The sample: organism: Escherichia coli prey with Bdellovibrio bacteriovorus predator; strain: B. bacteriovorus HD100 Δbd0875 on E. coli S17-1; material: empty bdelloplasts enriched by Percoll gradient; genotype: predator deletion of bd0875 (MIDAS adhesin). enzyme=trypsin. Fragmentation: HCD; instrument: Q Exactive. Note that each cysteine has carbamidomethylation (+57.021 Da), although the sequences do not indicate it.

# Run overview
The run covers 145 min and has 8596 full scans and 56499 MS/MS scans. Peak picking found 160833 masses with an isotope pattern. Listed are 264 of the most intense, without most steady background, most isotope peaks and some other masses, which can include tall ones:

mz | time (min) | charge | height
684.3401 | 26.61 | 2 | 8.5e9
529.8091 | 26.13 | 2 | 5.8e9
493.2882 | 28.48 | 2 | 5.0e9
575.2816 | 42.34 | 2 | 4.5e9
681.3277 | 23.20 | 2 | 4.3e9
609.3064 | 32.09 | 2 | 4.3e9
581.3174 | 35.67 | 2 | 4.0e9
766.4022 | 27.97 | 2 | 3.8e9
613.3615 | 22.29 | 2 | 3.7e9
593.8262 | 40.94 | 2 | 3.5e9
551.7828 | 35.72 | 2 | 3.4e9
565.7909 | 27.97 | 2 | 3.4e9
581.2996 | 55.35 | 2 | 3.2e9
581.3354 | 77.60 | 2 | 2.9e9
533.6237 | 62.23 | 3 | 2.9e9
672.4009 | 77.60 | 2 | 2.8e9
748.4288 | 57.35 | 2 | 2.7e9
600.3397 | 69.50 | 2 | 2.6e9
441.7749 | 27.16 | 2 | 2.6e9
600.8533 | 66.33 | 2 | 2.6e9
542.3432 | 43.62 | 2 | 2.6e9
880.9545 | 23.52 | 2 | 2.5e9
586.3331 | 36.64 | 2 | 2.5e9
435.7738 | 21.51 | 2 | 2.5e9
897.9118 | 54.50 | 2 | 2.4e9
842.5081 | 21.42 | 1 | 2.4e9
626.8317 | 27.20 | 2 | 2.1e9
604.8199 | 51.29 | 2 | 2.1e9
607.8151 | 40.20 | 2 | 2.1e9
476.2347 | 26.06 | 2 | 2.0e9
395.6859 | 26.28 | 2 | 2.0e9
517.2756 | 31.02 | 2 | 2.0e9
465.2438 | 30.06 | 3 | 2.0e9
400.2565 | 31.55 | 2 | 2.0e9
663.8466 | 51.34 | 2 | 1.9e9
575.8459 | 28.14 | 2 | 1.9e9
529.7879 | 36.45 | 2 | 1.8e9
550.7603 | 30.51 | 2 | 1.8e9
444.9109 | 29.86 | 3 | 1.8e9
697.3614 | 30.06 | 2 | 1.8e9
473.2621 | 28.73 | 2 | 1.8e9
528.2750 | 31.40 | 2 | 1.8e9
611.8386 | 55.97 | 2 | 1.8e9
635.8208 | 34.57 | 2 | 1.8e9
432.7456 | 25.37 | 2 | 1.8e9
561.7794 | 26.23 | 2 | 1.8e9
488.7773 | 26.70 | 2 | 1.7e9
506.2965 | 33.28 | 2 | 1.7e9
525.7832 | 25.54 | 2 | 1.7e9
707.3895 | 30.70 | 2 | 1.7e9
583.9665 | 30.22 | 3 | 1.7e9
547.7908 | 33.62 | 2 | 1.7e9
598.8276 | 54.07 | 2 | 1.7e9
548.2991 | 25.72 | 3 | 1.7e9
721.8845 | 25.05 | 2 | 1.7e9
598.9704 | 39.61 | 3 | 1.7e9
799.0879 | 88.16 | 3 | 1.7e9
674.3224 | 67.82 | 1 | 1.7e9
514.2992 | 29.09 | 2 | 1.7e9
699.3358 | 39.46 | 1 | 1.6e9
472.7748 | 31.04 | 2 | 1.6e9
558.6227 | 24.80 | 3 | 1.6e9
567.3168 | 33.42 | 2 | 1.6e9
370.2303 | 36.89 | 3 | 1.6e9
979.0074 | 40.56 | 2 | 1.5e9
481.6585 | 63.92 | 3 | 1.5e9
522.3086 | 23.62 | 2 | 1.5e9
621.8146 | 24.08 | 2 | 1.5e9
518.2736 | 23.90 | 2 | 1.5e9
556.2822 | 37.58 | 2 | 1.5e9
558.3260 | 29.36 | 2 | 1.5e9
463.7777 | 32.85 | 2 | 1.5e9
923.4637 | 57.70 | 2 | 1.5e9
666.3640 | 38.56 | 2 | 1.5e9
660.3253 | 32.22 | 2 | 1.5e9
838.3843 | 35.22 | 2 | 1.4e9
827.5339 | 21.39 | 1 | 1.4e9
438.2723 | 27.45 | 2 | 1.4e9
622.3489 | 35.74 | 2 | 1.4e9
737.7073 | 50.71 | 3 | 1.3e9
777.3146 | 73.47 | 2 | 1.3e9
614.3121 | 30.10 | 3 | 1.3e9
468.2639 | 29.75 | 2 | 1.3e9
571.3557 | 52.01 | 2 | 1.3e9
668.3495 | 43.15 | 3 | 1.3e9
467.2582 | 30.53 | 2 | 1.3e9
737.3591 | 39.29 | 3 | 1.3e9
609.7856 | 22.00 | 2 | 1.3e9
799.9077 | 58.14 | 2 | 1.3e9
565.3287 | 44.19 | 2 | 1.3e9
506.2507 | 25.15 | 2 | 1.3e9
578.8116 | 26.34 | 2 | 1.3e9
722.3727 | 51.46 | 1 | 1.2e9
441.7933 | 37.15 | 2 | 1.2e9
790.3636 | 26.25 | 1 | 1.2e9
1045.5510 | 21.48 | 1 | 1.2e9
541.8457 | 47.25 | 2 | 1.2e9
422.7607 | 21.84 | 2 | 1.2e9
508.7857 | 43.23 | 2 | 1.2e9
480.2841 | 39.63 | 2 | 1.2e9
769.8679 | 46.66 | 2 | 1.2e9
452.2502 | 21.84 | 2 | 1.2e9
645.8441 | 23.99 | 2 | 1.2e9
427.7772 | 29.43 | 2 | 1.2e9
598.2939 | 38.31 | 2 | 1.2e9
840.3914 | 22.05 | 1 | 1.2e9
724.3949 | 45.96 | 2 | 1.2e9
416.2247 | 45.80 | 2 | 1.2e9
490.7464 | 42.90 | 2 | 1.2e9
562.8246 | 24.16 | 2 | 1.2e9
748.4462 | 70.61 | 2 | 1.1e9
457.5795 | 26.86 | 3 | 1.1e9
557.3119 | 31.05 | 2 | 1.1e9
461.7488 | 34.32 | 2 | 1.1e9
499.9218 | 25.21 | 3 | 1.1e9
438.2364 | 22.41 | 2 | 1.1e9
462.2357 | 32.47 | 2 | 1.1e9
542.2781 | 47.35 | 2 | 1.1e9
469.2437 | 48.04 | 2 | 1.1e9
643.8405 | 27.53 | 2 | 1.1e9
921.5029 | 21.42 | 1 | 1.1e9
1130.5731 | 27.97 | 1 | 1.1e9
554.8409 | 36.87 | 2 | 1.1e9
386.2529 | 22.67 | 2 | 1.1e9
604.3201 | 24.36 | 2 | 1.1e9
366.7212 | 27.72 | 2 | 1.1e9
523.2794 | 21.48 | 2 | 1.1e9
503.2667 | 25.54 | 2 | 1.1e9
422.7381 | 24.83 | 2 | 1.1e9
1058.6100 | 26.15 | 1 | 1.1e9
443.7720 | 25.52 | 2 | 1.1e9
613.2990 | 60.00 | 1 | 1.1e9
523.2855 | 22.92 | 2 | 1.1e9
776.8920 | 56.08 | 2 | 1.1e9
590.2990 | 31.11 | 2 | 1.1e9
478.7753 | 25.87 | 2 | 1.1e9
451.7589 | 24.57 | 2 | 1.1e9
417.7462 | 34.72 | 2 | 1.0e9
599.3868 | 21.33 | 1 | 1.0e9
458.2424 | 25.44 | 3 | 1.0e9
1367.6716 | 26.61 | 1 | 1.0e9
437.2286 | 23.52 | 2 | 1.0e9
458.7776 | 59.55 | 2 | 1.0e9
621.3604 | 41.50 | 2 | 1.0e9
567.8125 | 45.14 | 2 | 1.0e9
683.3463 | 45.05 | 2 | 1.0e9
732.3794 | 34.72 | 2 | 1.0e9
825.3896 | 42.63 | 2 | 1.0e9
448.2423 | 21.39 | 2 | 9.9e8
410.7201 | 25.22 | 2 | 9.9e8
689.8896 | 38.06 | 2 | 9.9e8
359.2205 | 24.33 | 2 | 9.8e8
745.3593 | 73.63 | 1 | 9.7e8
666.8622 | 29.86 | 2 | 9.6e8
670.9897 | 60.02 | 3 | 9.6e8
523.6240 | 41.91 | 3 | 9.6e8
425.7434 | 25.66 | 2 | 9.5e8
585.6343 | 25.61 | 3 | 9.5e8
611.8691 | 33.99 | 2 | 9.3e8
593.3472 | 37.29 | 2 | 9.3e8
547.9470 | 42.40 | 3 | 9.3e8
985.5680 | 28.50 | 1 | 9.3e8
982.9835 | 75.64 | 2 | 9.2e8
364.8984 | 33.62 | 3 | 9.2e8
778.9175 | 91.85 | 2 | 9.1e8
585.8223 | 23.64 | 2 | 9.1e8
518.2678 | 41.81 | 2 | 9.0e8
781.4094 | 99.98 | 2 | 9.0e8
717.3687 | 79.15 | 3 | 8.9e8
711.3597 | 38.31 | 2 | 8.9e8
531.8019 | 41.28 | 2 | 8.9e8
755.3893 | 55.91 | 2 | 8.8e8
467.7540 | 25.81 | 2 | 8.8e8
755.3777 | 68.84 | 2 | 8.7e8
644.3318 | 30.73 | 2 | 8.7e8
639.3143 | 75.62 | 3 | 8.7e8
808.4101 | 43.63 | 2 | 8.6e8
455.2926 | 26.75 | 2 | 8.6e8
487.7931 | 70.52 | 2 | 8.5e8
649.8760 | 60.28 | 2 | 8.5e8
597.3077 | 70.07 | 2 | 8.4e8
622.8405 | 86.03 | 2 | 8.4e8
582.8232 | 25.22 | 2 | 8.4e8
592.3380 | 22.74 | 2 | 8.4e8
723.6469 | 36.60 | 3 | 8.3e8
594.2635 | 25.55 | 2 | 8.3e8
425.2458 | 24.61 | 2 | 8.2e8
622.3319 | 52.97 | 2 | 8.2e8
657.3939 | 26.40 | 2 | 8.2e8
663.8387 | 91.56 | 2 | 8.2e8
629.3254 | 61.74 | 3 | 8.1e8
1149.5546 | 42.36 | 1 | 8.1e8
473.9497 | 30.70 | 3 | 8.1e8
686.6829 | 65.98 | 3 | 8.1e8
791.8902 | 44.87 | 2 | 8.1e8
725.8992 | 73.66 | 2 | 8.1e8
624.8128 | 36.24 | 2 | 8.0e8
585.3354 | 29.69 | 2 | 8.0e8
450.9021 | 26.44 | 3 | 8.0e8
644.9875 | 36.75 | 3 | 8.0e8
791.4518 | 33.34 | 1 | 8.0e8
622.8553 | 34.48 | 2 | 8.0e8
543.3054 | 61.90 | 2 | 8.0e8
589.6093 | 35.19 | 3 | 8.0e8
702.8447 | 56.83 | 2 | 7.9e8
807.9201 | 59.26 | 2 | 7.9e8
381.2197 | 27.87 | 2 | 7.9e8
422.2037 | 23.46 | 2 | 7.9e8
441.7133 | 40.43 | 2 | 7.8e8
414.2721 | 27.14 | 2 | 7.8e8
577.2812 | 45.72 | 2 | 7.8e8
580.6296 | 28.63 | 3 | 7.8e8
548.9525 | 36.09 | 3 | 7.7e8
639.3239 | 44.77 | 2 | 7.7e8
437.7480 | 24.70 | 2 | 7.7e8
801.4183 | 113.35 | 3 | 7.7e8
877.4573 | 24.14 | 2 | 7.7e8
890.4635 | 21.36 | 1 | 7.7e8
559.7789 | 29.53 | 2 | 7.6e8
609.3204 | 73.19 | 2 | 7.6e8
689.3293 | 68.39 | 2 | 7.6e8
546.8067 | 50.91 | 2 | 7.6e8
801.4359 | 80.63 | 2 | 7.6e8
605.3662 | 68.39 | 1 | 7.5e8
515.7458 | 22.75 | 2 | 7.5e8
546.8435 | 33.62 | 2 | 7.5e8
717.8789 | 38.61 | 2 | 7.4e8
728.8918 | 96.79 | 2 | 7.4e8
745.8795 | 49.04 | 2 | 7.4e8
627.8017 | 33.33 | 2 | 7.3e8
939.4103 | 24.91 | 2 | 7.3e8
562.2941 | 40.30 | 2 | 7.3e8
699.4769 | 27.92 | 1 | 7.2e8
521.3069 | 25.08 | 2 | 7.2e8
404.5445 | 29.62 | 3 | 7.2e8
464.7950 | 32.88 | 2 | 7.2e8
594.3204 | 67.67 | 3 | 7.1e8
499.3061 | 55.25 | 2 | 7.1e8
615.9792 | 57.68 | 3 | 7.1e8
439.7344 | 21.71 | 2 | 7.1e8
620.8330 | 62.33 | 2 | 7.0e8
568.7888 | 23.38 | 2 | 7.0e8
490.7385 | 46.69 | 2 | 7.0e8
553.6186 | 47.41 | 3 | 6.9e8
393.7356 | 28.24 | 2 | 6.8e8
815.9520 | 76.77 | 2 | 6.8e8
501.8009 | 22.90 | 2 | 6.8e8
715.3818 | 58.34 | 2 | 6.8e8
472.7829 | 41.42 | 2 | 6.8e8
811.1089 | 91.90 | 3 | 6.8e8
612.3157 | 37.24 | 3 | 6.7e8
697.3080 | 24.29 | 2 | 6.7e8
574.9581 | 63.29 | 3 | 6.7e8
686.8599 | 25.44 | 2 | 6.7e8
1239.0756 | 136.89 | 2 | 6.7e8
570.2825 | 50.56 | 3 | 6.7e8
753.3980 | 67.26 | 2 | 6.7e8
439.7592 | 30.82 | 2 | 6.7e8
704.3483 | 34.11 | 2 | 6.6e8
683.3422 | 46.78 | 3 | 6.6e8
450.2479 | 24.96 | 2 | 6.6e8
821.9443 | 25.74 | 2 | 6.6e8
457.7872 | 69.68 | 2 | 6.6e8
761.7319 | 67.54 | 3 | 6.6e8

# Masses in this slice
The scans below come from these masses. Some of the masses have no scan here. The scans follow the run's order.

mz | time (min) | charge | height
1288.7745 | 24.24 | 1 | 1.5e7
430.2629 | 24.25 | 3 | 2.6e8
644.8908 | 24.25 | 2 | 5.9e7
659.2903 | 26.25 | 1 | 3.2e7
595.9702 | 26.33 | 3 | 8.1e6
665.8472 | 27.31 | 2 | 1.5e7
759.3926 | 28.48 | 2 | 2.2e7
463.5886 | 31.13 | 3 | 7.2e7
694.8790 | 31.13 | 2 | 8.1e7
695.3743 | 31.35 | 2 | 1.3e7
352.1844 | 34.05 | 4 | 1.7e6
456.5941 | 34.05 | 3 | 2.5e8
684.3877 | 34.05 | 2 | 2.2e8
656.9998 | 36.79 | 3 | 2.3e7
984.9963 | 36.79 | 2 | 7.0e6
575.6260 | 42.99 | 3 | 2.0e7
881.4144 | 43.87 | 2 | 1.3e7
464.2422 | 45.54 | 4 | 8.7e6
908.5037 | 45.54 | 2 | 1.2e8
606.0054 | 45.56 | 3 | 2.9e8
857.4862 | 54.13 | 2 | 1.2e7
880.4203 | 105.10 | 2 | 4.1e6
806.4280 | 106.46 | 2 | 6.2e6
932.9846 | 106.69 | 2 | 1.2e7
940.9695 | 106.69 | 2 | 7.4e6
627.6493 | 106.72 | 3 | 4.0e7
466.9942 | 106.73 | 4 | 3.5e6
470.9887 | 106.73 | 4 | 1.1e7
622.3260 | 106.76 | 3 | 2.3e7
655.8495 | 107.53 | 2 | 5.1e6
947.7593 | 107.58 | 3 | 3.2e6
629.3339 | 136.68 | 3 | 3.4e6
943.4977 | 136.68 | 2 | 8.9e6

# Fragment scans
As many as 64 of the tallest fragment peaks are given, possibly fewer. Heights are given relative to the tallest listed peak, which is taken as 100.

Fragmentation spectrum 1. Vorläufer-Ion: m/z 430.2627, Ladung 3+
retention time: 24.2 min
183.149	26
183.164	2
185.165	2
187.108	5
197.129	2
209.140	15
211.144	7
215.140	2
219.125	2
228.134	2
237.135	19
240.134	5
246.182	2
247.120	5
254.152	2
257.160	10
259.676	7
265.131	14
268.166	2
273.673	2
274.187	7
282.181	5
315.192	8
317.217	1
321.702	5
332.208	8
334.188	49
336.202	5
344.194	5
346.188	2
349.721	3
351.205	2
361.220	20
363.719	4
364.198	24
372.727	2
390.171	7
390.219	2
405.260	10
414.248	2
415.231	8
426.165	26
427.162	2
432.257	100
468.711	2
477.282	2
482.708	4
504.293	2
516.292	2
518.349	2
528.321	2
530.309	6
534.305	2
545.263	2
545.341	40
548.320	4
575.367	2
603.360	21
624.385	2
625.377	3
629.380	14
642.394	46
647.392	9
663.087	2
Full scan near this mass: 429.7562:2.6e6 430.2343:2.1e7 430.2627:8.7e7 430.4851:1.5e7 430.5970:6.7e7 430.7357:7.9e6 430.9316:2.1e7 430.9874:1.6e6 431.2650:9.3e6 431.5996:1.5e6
Explained peaks: {"274.187": "y2+ +VR", "361.220": "y3+ +S", "432.257": "y4+ +A", "545.341": "y5+ +I", "642.394": "y6+ +P", "321.702": "y6++", "197.129": "b2+ +PV", "334.188": "b3+ +H", "273.673": "b5++ +VL", "647.392": "b6+ +T", "372.727": "b7++ +P", "257.160": "y2-NH3+", "344.194": "y3-NH3+", "414.248": "y4-H2O+", "415.231": "y4-NH3+", "624.385": "y6-H2O+", "629.380": "b6-H2O+", "315.192": "b6-H2O++", "363.719": "b7-H2O++", "183.149": "int(PI-CO)", "187.108": "int(SV)", "209.140": "int(VH-CO)", "211.144": "int(PI)", "215.140": "int(LT)", "237.135": "int(VH)", "282.181": "int(PIA)", "336.202": "int(VHV)"}
Likeliest peptide: PVHVLTPIASVR
Est. probability: 99%
Close rivals: none found

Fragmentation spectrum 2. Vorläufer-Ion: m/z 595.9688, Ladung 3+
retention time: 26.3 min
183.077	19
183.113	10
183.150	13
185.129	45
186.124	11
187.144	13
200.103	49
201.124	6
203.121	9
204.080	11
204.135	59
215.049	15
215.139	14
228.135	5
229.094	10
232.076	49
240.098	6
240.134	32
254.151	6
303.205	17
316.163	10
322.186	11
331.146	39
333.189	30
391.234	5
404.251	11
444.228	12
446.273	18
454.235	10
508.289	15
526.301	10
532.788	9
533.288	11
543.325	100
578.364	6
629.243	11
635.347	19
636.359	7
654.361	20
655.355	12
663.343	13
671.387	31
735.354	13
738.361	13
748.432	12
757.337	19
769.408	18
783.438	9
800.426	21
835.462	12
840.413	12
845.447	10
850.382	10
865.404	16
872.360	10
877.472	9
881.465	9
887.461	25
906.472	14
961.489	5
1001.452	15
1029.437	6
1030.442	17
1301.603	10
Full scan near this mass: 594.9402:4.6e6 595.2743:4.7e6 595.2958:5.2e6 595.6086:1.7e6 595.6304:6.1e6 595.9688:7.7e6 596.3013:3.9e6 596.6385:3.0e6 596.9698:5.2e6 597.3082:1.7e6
Explained peaks: {"333.189": "y3+ +GTR", "446.273": "y4+ +I", "543.325": "y5+ +P", "671.387": "y6+ +Q", "800.426": "y7+ +E", "887.461": "y8+ +S", "232.076": "b2+ +AC", "331.146": "b3+ +V", "444.228": "b4+ +L", "316.163": "y3-NH3+", "526.301": "y5-NH3+", "654.361": "y6-NH3+", "769.408": "y14-NH3++", "204.080": "a2+"}
Likeliest peptide: ACVLLNNNSEQPIGTR
Est. probability: 50%
Close rivals: ACVILNNNSEQPIGTR (50%)
Mass alone cannot separate the I and L versions.

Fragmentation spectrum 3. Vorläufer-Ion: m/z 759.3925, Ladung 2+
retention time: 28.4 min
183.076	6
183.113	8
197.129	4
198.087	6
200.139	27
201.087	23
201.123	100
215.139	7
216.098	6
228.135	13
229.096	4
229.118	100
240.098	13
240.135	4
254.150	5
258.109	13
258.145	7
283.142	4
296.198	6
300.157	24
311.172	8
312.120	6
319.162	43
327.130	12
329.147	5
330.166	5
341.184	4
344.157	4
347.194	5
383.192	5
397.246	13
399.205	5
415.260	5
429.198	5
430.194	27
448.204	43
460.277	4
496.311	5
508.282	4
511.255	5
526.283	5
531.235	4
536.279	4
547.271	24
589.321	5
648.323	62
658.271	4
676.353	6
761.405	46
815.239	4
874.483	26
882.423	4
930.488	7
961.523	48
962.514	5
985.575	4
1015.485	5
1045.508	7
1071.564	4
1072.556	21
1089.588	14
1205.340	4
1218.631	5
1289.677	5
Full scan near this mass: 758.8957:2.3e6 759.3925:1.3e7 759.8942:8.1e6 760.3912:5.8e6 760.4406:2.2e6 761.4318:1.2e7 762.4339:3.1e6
Explained peaks: {"319.162": "y3+ +GDK", "448.204": "y4+ +E", "547.271": "y5+ +V", "648.323": "y6+ +T", "761.405": "y7+ +I", "874.483": "y8+ +L", "961.523": "y9+ +S", "1089.588": "y10+ +Q", "1218.631": "y11+ +E", "1289.677": "y12+ +A", "229.118": "b2+ +VE", "300.157": "b3+ +A", "429.198": "b4+ +E", "430.194": "y4-H2O+", "1071.564": "y10-H2O+", "1072.556": "y10-NH3+", "536.279": "y10-H2O++", "201.123": "a2+", "183.076": "int(EA-H2O)", "197.129": "int(IT-H2O)", "198.087": "int(QS-H2O)", "201.087": "int(EA)", "215.139": "int(IT)", "216.098": "int(QS)", "240.098": "int(EQ-H2O)", "258.109": "int(EQ)", "329.147": "int(AEQ)", "330.166": "int(TVE)"}
Likeliest peptide: VEAEQSLITVEGDK
Est. probability: 99%
Close rivals: none found

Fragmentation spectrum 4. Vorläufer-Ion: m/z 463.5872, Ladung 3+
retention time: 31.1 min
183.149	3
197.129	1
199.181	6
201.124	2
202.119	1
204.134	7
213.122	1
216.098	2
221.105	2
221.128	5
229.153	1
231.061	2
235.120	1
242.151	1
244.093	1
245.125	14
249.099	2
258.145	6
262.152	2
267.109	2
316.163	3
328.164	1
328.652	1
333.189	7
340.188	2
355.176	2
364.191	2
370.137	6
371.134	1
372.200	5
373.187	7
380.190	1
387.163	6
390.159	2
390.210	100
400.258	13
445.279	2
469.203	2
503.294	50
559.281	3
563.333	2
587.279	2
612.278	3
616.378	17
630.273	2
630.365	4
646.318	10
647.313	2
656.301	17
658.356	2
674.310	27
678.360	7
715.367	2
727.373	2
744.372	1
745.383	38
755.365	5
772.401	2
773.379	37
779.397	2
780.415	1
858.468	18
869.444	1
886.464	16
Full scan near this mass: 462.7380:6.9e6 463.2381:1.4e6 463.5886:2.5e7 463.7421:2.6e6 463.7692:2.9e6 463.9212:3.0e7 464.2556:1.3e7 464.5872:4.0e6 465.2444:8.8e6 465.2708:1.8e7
Explained peaks: {"262.152": "y2+ +SR", "333.189": "y3+ +A", "390.210": "y4+ +G", "503.294": "y5+ +I", "616.378": "y6+ +L", "231.061": "b2+ +DD", "387.163": "b3+ +R", "587.279": "b5+ +VT", "674.310": "b6+ +S", "773.379": "b7+ +V", "886.464": "b8+ +L", "245.125": "y2-NH3+", "316.163": "y3-NH3+", "372.200": "y4-H2O+", "373.187": "y4-NH3+", "370.137": "b3-NH3+", "469.203": "b4-NH3+", "656.301": "b6-H2O+", "328.652": "b6-H2O++", "755.365": "b7-H2O+", "869.444": "b8-NH3+", "559.281": "a5+", "646.318": "a6+", "745.383": "a7+", "858.468": "a8+", "201.124": "int(VT)", "216.098": "int(GAS)", "242.151": "int(IGA)"}
Likeliest peptide: DDRVTSVLIGASR
Est. probability: 99%
Close rivals: none found

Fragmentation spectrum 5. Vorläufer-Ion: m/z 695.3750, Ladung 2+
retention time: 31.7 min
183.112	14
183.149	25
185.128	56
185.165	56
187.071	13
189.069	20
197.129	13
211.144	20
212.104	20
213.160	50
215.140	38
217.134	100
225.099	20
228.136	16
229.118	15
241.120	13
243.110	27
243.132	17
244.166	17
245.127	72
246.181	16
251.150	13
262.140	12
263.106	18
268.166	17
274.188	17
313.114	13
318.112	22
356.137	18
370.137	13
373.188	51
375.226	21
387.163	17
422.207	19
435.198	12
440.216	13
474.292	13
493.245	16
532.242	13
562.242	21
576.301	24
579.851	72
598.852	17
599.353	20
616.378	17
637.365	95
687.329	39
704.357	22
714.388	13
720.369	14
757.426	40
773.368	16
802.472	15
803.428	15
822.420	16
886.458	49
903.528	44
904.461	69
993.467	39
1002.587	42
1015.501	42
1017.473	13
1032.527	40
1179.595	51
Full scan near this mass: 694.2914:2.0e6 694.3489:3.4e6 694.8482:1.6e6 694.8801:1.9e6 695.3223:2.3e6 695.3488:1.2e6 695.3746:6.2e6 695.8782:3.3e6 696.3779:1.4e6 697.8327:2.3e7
Explained peaks: {"616.378": "y6+", "802.472": "y8+ +SV", "903.528": "y9+ +T", "1002.587": "y10+ +V", "579.851": "y11++ +R", "637.365": "y12++ +D", "387.163": "b3+ +DDR", "773.368": "b7+", "886.458": "b8+ +L", "245.127": "y2-NH3+", "373.188": "y4-NH3+", "599.353": "y6-NH3+", "370.137": "b3-NH3+"}
Likeliest peptide: DDRVTSVLIGASR selected as M+1
Est. probability: 90%
Close rivals: none found

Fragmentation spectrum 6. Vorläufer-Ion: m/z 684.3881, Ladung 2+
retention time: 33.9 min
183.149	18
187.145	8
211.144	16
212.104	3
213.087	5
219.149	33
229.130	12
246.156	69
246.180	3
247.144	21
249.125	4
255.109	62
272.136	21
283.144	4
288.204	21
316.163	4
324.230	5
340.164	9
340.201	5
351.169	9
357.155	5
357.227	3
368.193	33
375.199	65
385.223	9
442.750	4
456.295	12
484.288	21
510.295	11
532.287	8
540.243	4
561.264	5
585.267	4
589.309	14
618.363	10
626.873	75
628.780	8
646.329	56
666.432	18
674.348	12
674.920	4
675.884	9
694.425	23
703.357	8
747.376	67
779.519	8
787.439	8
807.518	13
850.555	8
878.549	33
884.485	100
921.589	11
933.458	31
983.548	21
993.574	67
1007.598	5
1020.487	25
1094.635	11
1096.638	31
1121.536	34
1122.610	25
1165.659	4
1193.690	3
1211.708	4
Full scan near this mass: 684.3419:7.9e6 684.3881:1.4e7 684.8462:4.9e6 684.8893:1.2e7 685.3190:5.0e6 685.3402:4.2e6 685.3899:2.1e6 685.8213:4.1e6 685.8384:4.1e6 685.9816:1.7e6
Explained peaks: {"246.156": "y2+ +AR", "375.199": "y3+ +E", "561.264": "y5+ +AD", "674.348": "y6+ +I", "787.439": "y7+ +I", "884.485": "y8+ +P", "442.750": "y8++", "983.548": "y9+ +V", "1096.638": "y10+ +L", "626.873": "y11++ +R", "272.136": "b2+ +DR", "385.223": "b3+ +L", "484.288": "b4+ +V", "694.425": "b6+ +PI", "878.549": "b8+ +IA", "993.574": "b9+ +D", "1122.610": "b10+ +E", "229.130": "y2-NH3+", "618.363": "y11-NH3++", "255.109": "b2-NH3+", "368.193": "b3-NH3+", "357.227": "a3+", "456.295": "a4+", "666.432": "a6+", "850.555": "a8+", "183.149": "int(PI-CO)", "211.144": "int(PI)", "324.230": "int(PII)", "510.295": "int(PIIAD)"}
Likeliest peptide: DRLVPIIADEAR
Est. probability: 99%
Close rivals: none found

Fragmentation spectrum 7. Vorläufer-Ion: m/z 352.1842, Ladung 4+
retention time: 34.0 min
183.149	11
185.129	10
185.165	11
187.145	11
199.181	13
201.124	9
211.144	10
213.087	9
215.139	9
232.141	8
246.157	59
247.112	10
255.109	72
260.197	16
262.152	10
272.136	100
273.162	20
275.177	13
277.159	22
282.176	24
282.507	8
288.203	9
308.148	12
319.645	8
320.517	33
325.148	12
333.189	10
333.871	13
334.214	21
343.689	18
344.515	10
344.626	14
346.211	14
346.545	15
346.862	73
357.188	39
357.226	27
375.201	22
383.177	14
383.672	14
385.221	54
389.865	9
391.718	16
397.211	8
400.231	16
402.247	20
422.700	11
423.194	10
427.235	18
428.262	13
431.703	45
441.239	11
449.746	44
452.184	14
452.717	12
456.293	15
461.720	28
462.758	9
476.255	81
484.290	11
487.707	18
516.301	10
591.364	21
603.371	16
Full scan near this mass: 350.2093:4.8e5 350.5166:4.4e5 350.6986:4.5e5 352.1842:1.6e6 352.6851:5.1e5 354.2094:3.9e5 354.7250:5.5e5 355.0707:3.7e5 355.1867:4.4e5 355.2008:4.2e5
Explained peaks: {"246.157": "y2+ +AR", "375.201": "y3+ +E", "461.720": "y8++", "272.136": "b2+ +DR", "385.221": "b3+ +L", "484.290": "b4+ +V", "357.188": "y3-H2O+", "452.717": "y8-H2O++", "255.109": "b2-NH3+", "357.226": "a3+", "456.293": "a4+"}
Likeliest peptide: DRLVPIIADEAR, carrying a calcium ion in place of two protons (+37.947 Da) at an undetermined site
Est. probability: 40%
Close rivals: anything else (60%)

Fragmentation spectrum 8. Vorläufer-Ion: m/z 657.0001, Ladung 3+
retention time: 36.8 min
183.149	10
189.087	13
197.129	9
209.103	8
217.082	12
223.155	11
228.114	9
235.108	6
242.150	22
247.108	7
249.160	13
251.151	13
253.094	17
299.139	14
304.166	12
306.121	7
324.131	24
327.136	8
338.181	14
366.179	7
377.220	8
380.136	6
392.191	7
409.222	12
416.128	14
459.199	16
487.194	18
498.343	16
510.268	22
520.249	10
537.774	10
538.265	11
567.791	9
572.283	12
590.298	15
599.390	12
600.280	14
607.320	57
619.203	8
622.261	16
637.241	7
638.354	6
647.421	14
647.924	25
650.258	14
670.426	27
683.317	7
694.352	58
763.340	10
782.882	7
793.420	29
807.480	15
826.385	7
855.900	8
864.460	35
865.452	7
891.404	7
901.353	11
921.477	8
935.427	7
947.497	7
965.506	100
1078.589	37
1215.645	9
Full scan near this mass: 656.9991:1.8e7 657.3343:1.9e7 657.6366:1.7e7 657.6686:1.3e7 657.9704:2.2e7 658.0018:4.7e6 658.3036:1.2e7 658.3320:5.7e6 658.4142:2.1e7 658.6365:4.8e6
Explained peaks: {"409.222": "y3+ +YAR", "510.268": "y4+ +T", "607.320": "y5+ +P", "304.166": "y5++", "694.352": "y6+ +S", "793.420": "y7+ +V", "864.460": "y8+ +A", "965.506": "y9+ +T", "1078.589": "y10+ +I", "1215.645": "y11+ +H", "242.150": "b3+ +AGL", "891.404": "b8+", "392.191": "y3-NH3+", "590.298": "y5-NH3+", "947.497": "y9-H2O+", "223.155": "int(HI-CO)", "235.108": "int(YA)", "251.151": "int(HI)", "253.094": "int(DH)", "299.139": "int(YY-CO)", "324.131": "int(ADH)", "327.136": "int(YY)", "366.179": "int(DHI)", "487.194": "int(YADH)"}
Likeliest peptide: AGLYYADHITAVSPTYAR
Est. probability: 99%
Close rivals: none found

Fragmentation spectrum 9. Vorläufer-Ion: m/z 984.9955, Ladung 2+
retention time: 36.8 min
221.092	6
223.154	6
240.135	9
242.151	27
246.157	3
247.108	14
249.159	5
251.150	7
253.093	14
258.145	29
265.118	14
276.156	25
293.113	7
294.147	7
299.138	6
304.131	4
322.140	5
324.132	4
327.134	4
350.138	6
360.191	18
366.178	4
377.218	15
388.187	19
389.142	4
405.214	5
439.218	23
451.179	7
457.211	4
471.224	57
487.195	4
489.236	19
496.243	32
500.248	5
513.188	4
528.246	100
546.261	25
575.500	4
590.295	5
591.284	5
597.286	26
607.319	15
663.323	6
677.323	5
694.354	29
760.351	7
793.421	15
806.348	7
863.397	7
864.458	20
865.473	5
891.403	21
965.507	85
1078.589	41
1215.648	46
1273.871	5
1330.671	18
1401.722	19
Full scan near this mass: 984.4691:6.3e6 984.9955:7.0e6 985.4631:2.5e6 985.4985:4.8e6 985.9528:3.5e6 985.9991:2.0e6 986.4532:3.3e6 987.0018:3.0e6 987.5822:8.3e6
Same neutral mass as scan 8, at another charge and at about the same time. The peaks in common include scan 8's b8+, y5+, y6+, y7+, y8+, y9+, y10+ and y11+.
Explained peaks: {"246.157": "y2+ +AR", "607.319": "y5+ +PTY", "694.354": "y6+ +S", "793.421": "y7+ +V", "864.458": "y8+ +A", "965.507": "y9+ +T", "1078.589": "y10+ +I", "1215.648": "y11+ +H", "1330.671": "y12+ +D", "1401.722": "y13+ +A", "242.151": "b3+ +AGL", "405.214": "b4+ +Y", "891.403": "b8+", "590.295": "y5-NH3+", "677.323": "y6-NH3+", "377.218": "a4+", "240.135": "int(AVS-H2O)", "258.145": "int(AVS)", "324.132": "int(ADH)", "350.138": "int(YAD)", "366.178": "int(DHI)", "487.195": "int(YADH)"}
Likeliest peptide: AGLYYADHITAVSPTYAR
Est. probability: 99%
Close rivals: none found

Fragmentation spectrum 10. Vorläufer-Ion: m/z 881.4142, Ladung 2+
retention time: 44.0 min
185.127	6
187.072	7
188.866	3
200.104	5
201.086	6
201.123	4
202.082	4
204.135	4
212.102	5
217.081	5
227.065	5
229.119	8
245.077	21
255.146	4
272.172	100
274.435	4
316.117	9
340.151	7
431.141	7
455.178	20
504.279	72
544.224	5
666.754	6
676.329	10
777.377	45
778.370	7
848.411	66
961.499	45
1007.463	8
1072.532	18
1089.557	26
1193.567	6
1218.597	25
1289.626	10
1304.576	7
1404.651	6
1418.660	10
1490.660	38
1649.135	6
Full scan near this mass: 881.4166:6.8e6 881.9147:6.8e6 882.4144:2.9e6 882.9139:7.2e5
Explained peaks: {"504.279": "y4+", "676.329": "y6+ +GD", "777.377": "y7+ +T", "848.411": "y8+ +A", "961.499": "y9+ +L", "1089.557": "y10+ +Q", "1218.597": "y11+ +E", "1289.626": "y12+ +A", "1404.651": "y13+ +D", "245.077": "b2+ +ED", "544.224": "b5+ +IDA", "1072.532": "y10-NH3+", "227.065": "b2-H2O+", "340.151": "b3-H2O+", "455.178": "b4-H2O+", "217.081": "a2+", "185.127": "int(LA)", "187.072": "int(DA)", "201.086": "int(AE)", "201.123": "int(LS)", "229.119": "int(DI)", "316.117": "int(DAE)"}
Likeliest peptide: EDIDAEQLATGDLSER
Est. probability: 99%
Close rivals: none found

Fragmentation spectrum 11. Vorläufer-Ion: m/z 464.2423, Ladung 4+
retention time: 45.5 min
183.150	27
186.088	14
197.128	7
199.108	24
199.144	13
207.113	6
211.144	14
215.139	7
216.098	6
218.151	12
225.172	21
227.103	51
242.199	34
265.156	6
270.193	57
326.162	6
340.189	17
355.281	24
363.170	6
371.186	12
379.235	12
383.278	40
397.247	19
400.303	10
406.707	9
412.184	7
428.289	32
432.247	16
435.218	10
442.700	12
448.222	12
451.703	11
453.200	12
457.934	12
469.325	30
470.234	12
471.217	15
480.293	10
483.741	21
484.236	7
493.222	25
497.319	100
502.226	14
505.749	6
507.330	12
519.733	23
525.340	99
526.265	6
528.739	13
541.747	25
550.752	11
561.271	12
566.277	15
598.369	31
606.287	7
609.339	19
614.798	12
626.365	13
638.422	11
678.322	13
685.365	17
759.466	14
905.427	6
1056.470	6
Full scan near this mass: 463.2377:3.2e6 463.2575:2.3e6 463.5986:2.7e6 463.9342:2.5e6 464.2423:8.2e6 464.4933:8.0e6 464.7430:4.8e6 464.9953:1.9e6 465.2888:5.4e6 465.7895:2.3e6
Explained peaks: {"566.277": "y11++", "614.798": "y12++ +P", "270.193": "b2+ +RI", "383.278": "b3+ +I", "497.319": "b4+ +N", "626.365": "b5+ +E", "606.287": "y12-NH3++", "480.293": "b4-NH3+", "609.339": "b5-NH3+", "242.199": "a2+", "355.281": "a3+", "469.325": "a4+", "598.369": "a5+"}
Likeliest peptide: RIINEPTAAALAYGLDK with a calcium ion in place of two protons (+37.947 Da); the site is not settled
Est. probability: 35%
Close rivals: anything else (65%)

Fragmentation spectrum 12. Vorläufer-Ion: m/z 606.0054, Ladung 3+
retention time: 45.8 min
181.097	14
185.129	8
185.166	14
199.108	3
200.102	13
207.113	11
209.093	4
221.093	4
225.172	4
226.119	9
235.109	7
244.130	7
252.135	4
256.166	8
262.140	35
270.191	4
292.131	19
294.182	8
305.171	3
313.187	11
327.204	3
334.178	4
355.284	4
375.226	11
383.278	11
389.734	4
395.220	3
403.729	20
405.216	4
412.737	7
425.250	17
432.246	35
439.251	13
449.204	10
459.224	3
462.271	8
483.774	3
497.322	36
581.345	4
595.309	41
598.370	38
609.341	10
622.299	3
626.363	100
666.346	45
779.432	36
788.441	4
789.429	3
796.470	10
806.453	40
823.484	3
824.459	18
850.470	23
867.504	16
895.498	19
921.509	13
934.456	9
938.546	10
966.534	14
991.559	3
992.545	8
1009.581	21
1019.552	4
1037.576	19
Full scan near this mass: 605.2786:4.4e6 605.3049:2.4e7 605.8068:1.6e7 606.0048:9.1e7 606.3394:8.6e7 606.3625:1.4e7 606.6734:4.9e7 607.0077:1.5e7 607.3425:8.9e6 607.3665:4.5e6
Explained peaks: {"262.140": "y2+ +DK", "375.226": "y3+ +L", "432.246": "y4+ +G", "595.309": "y5+ +Y", "666.346": "y6+ +A", "779.432": "y7+ +L", "850.470": "y8+ +A", "921.509": "y9+ +A", "992.545": "y10+ +A", "270.191": "b2+ +RI", "383.278": "b3+ +I", "497.322": "b4+ +N", "626.363": "b5+ +E", "824.459": "b7+ +PT", "412.737": "b7++", "895.498": "b8+ +A", "966.534": "b9+ +A", "483.774": "b9++", "1037.576": "b10+ +A", "244.130": "y2-H2O+", "609.341": "b5-NH3+", "305.171": "b5-NH3++", "806.453": "b7-H2O+", "403.729": "b7-H2O++", "439.251": "b8-H2O++", "355.284": "a3+", "598.370": "a5+", "796.470": "a7+", "867.504": "a8+", "938.546": "a9+", "1009.581": "a10+", "181.097": "int(PT-H2O)", "185.129": "int(AL)", "199.108": "int(PT)", "207.113": "int(AY-CO)", "221.093": "int(YG)", "235.109": "int(AY)", "256.166": "int(AAL)", "292.131": "int(AYG)", "327.204": "int(AAAL)", "334.178": "int(YGL)", "405.216": "int(LAYG)", "449.204": "int(YGLD)"}
Likeliest peptide: RIINEPTAAALAYGLDK
Est. probability: 99%
Close rivals: none found

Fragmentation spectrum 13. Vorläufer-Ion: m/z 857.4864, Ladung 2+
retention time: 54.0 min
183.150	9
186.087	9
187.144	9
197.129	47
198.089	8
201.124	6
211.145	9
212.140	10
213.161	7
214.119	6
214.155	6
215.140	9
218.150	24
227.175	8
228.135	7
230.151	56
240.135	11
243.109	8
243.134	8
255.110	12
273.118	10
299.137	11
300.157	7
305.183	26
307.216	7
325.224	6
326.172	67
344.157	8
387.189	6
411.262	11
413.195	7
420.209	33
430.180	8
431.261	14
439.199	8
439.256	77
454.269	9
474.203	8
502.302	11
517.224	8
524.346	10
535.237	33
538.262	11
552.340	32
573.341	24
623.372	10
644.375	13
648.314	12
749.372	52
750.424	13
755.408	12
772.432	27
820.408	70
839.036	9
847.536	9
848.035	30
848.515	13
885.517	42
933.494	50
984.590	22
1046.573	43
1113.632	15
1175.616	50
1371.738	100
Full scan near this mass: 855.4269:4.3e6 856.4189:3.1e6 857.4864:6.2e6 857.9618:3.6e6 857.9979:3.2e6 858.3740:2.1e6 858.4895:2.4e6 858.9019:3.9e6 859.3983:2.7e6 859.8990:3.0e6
Explained peaks: {"218.150": "y2+ +AK", "305.183": "y3+ +S", "420.209": "y4+ +D", "535.237": "y5+ +D", "648.314": "y6+ +L", "749.372": "y7+ +T", "820.408": "y8+ +A", "933.494": "y9+ +I", "1046.573": "y10+ +L", "1175.616": "y11+ +E", "1371.738": "y13+ +PV", "750.424": "y14++ +K", "215.140": "b2+ +LT", "201.124": "y2-NH3+", "517.224": "y5-H2O+", "197.129": "b2-H2O+", "325.224": "b3-H2O+", "187.144": "a2+", "212.140": "int(TK-H2O)", "227.175": "int(LI)", "230.151": "int(TK)", "243.134": "int(EL)", "326.172": "int(PVE)", "439.256": "int(PVEL)", "454.269": "int(KPVE)", "552.340": "int(PVELI)"}
Likeliest peptide: LTKPVELIATLDDSAK
Est. probability: 99%
Close rivals: none found

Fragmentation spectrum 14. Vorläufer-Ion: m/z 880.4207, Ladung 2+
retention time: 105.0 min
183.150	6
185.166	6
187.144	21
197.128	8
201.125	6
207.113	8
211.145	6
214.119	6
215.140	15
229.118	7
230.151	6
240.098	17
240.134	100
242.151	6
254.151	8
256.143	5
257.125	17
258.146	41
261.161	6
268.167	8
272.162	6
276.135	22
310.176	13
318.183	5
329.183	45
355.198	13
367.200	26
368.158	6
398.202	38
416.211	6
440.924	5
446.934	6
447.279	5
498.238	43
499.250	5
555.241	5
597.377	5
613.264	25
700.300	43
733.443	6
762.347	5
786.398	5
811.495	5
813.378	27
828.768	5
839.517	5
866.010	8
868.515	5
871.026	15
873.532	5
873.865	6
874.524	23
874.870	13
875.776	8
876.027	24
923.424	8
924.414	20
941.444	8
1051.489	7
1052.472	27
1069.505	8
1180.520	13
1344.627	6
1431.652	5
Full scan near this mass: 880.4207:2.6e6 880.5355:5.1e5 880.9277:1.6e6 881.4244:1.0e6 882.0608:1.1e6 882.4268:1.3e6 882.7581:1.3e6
Explained peaks: no assignments
Likeliest peptide: not identified

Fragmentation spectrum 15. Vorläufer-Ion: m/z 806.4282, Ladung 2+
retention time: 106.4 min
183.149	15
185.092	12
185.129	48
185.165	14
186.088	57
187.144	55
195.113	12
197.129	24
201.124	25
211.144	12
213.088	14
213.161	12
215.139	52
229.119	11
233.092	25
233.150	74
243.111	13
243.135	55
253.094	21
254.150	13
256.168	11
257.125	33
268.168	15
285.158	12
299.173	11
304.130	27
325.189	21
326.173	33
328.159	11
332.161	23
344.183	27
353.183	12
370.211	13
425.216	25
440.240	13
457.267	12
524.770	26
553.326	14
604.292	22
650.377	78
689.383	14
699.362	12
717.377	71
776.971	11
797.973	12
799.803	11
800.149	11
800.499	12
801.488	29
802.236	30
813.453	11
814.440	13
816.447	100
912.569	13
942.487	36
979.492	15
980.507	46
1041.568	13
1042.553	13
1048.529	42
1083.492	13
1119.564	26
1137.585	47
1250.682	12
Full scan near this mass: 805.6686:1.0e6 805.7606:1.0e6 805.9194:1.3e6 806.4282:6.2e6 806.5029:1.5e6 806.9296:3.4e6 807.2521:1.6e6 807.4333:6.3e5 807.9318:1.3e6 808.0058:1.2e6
Explained peaks: {"233.150": "y2+ +TL", "604.292": "b6+", "717.377": "b7+ +I", "816.447": "b8+ +V", "979.492": "b9+ +Y", "1137.585": "b11+ +SA", "1250.682": "b12+ +L", "215.139": "y2-H2O+", "344.183": "y3-H2O+", "457.267": "y4-H2O+", "299.173": "b3-H2O+", "370.211": "b4-H2O+", "699.362": "b7-H2O+", "1048.529": "b10-H2O+", "524.770": "b10-H2O++", "1119.564": "b11-H2O+", "689.383": "a7+"}
Likeliest peptide: KSTAESIVYSALETL
Est. probability: 99%
Close rivals: none found

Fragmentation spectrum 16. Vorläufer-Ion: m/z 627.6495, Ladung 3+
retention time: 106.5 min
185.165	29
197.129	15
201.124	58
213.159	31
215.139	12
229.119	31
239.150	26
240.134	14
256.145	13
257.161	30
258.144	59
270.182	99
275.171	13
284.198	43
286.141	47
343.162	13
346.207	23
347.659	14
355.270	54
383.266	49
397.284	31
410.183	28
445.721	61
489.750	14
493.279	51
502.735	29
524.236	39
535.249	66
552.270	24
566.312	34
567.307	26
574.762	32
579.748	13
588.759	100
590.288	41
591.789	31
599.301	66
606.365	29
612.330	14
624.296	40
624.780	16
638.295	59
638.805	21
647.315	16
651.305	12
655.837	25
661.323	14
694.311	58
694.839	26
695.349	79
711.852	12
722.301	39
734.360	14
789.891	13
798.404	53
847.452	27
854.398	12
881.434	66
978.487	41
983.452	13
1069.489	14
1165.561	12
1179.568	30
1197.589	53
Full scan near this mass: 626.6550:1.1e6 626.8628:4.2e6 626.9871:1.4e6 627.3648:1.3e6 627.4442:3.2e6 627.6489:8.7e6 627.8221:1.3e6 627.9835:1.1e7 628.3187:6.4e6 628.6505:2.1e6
Explained peaks: no assignments
Likeliest peptide: no confident match

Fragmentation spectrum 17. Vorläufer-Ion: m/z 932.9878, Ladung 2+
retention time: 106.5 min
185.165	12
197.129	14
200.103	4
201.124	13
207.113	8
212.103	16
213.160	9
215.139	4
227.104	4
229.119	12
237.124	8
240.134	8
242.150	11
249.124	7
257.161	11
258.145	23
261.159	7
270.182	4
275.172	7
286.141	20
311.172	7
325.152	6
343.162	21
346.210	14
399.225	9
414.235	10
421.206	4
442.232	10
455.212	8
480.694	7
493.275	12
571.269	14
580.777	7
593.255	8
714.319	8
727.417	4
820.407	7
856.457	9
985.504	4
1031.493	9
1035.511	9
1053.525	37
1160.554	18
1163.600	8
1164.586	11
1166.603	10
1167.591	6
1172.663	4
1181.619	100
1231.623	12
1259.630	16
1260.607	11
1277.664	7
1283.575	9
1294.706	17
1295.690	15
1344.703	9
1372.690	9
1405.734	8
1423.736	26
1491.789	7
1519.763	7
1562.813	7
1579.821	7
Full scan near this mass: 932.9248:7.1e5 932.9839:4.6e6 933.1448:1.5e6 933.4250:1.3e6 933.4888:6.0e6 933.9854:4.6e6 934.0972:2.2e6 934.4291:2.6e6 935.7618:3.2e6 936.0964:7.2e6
Explained peaks: {"275.172": "y2+ +QK", "346.210": "y3+ +A", "493.275": "y4+ +F", "985.504": "y8+", "1181.619": "y10+ +PV", "1294.706": "y11+ +I", "1423.736": "y12+ +E", "1579.821": "y14+ +GV", "286.141": "b3+ +GDL", "343.162": "b4+ +G", "442.232": "b5+ +V", "571.269": "b6+ +E", "1031.493": "b10+", "1160.554": "b11+ +E", "1259.630": "b12+ +V", "1372.690": "b13+ +I", "1519.763": "b14+ +F", "257.161": "y2-H2O+", "1163.600": "y10-H2O+", "1164.586": "y10-NH3+", "1277.664": "y11-NH3+", "1405.734": "y12-H2O+", "1562.813": "y14-NH3+", "325.152": "b4-H2O+", "258.145": "a3+", "414.235": "a5+", "1231.623": "a12+", "1344.703": "a13+", "185.165": "int(VI-CO)", "197.129": "int(PV)", "200.103": "int(AQ)", "201.124": "int(DL-CO)", "213.160": "int(VI)", "229.119": "int(DL)", "261.159": "int(IF)", "270.182": "int(LGV)", "399.225": "int(LGVE)"}
Likeliest peptide: GDLGVEIPVEEVIFAQK + a sodium ion in place of a proton (+21.982 Da) (site open)
Est. probability: 90%
Close rivals: none found

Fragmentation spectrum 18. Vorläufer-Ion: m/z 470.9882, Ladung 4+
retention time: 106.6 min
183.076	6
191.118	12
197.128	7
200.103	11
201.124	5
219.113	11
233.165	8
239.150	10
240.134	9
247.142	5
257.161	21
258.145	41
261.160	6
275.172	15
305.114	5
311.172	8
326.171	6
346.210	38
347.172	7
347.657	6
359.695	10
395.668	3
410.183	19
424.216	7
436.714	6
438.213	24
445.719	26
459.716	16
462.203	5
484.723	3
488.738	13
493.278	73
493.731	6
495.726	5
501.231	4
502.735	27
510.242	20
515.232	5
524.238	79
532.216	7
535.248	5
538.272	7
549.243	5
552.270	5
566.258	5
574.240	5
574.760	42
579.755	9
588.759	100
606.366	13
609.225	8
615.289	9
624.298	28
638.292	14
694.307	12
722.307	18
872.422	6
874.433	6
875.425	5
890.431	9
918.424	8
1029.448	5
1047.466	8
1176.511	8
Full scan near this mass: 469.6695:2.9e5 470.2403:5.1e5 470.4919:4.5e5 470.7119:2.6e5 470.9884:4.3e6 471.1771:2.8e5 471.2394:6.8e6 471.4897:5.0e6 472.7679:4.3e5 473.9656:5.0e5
Relative to scan 17, this peptide measures about 15.96 Da heavier. Shared peaks include scan 17's y2+, y3+ and y4+. Shifted by that mass: that scan's b10+ to 1047.466, b11+ to 1176.511.
Explained peaks: {"275.172": "y2+ +QK", "346.210": "y3+ +A", "493.278": "y4+ +F", "247.142": "y4++", "606.366": "y5+ +I", "609.225": "b6+", "722.307": "b7+ +I", "918.424": "b9+ +PV", "1047.466": "b10+ +E", "1176.511": "b11+ +E", "257.161": "y2-H2O+", "424.216": "b5-H2O+", "1029.448": "b10-H2O+", "258.145": "a3+", "694.307": "a7+", "890.431": "a9+", "326.171": "int(PVE)", "347.172": "int(FAQ)"}
Likeliest peptide: GDLGVEIPVEEVIFAQK, carrying a calcium ion in place of two protons (+37.947 Da) at an undetermined site
Est. probability: 90%
Close rivals: none found

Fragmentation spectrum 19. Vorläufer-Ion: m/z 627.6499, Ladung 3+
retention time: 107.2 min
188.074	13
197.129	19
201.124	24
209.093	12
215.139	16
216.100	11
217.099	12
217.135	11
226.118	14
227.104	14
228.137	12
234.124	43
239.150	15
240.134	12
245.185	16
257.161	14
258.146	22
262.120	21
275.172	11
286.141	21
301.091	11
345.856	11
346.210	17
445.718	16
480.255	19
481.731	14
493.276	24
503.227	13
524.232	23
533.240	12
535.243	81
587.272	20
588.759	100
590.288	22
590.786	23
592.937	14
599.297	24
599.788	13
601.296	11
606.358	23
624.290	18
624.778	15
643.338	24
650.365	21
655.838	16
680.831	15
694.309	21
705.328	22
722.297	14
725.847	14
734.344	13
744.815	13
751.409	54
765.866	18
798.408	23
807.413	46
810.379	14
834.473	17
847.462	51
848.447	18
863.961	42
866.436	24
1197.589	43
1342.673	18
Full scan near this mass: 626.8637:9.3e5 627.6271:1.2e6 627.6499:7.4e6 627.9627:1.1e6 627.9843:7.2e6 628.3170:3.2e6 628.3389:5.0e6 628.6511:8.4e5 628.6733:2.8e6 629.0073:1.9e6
Same neutral mass as scan 18, at another charge. A modification may sit on another residue here, which would move the fragments between the two sites. Shared peaks include scan 18's y2+, y3+, y4+ and y5+.
Explained peaks: {"275.172": "y2+ +QK", "346.210": "y3+ +A", "493.276": "y4+ +F", "606.358": "y5+ +I", "834.473": "y7+ +EV", "1197.589": "y10+ +PVE(ca)", "599.297": "y10++", "655.838": "y11++ +I", "798.408": "y14++ +GVE", "286.141": "b3+ +GDL", "257.161": "y2-H2O+", "590.288": "y10-H2O++", "590.786": "y10-NH3++", "258.146": "a3+"}
Likeliest peptide: GDLGVEIPVEEVIFAQK with a calcium ion in place of two protons (+37.947 Da) (unlocalised)
Est. probability: 90%
Close rivals: none found

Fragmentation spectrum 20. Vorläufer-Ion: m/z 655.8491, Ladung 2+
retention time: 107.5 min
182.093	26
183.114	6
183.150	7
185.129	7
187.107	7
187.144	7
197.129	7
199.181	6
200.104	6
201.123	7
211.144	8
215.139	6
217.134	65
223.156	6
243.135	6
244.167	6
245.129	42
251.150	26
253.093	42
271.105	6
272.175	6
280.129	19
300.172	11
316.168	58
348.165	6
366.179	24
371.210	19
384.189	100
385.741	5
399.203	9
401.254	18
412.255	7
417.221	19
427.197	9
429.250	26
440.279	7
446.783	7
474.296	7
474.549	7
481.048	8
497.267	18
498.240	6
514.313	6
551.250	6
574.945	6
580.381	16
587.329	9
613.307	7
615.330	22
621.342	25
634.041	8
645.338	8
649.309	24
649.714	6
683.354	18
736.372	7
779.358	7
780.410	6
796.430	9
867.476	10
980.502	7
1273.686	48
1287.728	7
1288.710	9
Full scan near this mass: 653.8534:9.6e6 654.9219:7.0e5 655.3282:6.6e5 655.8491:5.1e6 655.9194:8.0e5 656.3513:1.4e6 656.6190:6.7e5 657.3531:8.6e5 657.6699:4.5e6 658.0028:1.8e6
Explained peaks: {"384.189": "y3+ +HDL", "683.354": "y5+ +WI", "796.430": "y6+ +L", "867.476": "y7+ +A", "200.104": "b2+ +QA", "366.179": "y3-H2O+", "182.093": "b2-H2O+", "280.129": "b3-NH3+", "427.197": "b4-NH3+", "498.240": "b5-NH3+", "316.168": "int(APF)", "371.210": "int(ALW)", "429.250": "int(PFAL)", "615.330": "int(PFALW)"}
Likeliest peptide: QAPFALWIHDL
Est. probability: 99%
Close rivals: none found

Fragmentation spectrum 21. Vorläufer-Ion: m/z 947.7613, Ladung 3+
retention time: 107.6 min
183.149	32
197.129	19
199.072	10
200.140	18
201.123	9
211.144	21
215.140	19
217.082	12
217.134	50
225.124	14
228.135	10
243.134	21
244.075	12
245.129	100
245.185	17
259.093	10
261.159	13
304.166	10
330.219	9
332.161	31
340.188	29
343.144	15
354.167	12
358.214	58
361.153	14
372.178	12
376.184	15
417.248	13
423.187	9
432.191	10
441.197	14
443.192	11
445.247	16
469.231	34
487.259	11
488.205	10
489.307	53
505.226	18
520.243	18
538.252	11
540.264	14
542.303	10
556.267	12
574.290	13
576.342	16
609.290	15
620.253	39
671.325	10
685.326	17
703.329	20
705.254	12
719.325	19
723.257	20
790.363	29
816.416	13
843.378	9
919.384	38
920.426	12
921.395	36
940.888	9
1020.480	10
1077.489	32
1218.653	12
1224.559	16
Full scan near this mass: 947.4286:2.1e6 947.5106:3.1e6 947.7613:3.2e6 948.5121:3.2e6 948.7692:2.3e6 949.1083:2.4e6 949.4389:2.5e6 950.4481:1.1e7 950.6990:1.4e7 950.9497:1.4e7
Explained peaks: {"376.184": "y3+ +NDK", "505.226": "y4+ +E", "620.253": "y5+ +D", "719.325": "y6+ +V", "790.363": "y7+ +A", "921.395": "y8+ +M", "1020.480": "y9+ +V", "1077.489": "y10+ +G", "1224.559": "y11+ +F", "361.153": "b3+ +CTV", "432.191": "b4+ +A", "723.257": "b6+ +CM", "919.384": "b8+ +PV", "488.205": "y4-NH3+", "244.075": "b2-H2O+", "343.144": "b3-H2O+", "705.254": "b6-H2O+", "304.166": "int(FGV)", "340.188": "int(PIE)", "354.167": "int(IEE-H2O)", "372.178": "int(IEE)", "469.231": "int(PIEE)", "540.264": "int(PIEEA)"}
Likeliest peptide: CTVACMPVPIEEASAFGVMAVDENDK selected as M+1
Est. probability: 99%
Close rivals: none found

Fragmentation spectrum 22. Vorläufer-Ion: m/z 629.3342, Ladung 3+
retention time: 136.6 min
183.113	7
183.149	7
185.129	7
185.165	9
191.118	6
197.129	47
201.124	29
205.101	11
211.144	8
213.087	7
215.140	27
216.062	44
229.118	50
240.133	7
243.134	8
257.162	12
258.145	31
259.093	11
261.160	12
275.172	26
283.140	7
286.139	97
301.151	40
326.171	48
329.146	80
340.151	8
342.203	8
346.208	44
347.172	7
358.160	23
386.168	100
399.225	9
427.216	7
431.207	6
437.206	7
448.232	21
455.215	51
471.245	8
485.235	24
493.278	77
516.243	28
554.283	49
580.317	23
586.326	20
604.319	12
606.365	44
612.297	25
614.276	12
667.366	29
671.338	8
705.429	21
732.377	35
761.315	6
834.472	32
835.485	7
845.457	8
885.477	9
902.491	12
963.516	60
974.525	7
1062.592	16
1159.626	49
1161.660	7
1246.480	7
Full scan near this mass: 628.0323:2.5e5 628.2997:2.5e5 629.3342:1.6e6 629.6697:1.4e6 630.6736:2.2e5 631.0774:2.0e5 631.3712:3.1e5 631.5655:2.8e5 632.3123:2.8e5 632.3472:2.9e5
Relative to scan 19, the neutral mass is about 5.05 Da heavier. Shared peaks include that scan's y2+, y3+, y4+, y5+ and y7+.
Explained peaks: {"275.172": "y2+ +QK", "346.208": "y3+ +A", "493.278": "y4+ +F", "606.365": "y5+ +I", "705.429": "y6+ +V", "834.472": "y7+ +E", "963.516": "y8+ +E", "1062.592": "y9+ +V", "1159.626": "y10+ +P", "580.317": "y10++", "216.062": "b2+ +(carb)-GD", "329.146": "b3+ +L", "386.168": "b4+ +G", "485.235": "b5+ +V", "614.276": "b6+ +E", "257.162": "y2-H2O+", "258.145": "y2-NH3+", "301.151": "a3+", "183.149": "int(IP-CO)", "197.129": "int(PV)", "201.124": "int(DL-CO)", "211.144": "int(IP)", "215.140": "int(EI-CO)", "229.118": "int(DL)", "243.134": "int(EI)", "259.093": "int(EE)", "261.160": "int(IF)", "286.139": "int(DLG)", "326.171": "int(PVE)", "340.151": "int(VEE-H2O)", "342.203": "int(VEI)", "347.172": "int(FAQ)", "358.160": "int(VEE)", "399.225": "int(LGVE)", "455.215": "int(PVEE)", "471.245": "int(EEVI)", "554.283": "int(PVEEV)", "667.366": "int(PVEEVI)"}
Likeliest peptide: (carb)-GDLGVEIPVEEVIFAQK
Est. probability: 90%
Close rivals: none found

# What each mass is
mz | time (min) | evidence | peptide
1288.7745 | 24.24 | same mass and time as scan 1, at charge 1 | PVHVLTPIASVR
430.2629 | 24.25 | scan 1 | PVHVLTPIASVR
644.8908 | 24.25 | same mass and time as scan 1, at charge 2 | PVHVLTPIASVR
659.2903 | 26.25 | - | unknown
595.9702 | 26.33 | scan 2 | ACVLLNNNSEQPIGTR (I or L uncertain)
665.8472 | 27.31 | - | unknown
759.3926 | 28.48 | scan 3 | VEAEQSLITVEGDK
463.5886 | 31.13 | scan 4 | DDRVTSVLIGASR
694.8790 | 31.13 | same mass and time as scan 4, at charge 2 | DDRVTSVLIGASR
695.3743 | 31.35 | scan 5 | DDRVTSVLIGASR selected as M+1
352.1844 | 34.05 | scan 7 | DRLVPIIADEAR with a calcium ion in place of two protons (+37.947 Da) (unlocalised) (only a guess)
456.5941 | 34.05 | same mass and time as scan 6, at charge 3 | DRLVPIIADEAR
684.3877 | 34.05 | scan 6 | DRLVPIIADEAR
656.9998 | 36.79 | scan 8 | AGLYYADHITAVSPTYAR
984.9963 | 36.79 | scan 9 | AGLYYADHITAVSPTYAR
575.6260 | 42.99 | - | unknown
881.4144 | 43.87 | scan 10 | EDIDAEQLATGDLSER
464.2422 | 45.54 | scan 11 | RIINEPTAAALAYGLDK and a calcium ion in place of two protons (+37.947 Da), position not fixed by the fragments (only a guess)
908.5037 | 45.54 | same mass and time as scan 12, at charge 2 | RIINEPTAAALAYGLDK
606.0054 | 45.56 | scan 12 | RIINEPTAAALAYGLDK
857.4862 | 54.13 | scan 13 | LTKPVELIATLDDSAK
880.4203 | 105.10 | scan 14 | unknown
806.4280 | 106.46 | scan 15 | KSTAESIVYSALETL
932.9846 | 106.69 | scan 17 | GDLGVEIPVEEVIFAQK with a sodium ion in place of a proton (+21.982 Da); the site is not settled
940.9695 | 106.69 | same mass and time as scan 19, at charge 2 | GDLGVEIPVEEVIFAQK and a calcium ion in place of two protons (+37.947 Da), position not fixed by the fragments
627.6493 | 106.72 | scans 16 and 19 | GDLGVEIPVEEVIFAQK and a calcium ion in place of two protons (+37.947 Da), position not fixed by the fragments
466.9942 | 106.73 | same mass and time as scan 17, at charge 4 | GDLGVEIPVEEVIFAQK with a sodium ion in place of a proton (+21.982 Da) (unlocalised)
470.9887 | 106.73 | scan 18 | GDLGVEIPVEEVIFAQK plus a calcium ion in place of two protons (+37.947 Da), site not determined
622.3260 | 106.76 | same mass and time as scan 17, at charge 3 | GDLGVEIPVEEVIFAQK with a sodium ion in place of a proton (+21.982 Da) (unlocalised)
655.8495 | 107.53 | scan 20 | QAPFALWIHDL
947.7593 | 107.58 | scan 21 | CTVACMPVPIEEASAFGVMAVDENDK selected as M+1
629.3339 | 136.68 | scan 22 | (carb)-GDLGVEIPVEEVIFAQK
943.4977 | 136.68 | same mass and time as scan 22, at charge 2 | (carb)-GDLGVEIPVEEVIFAQK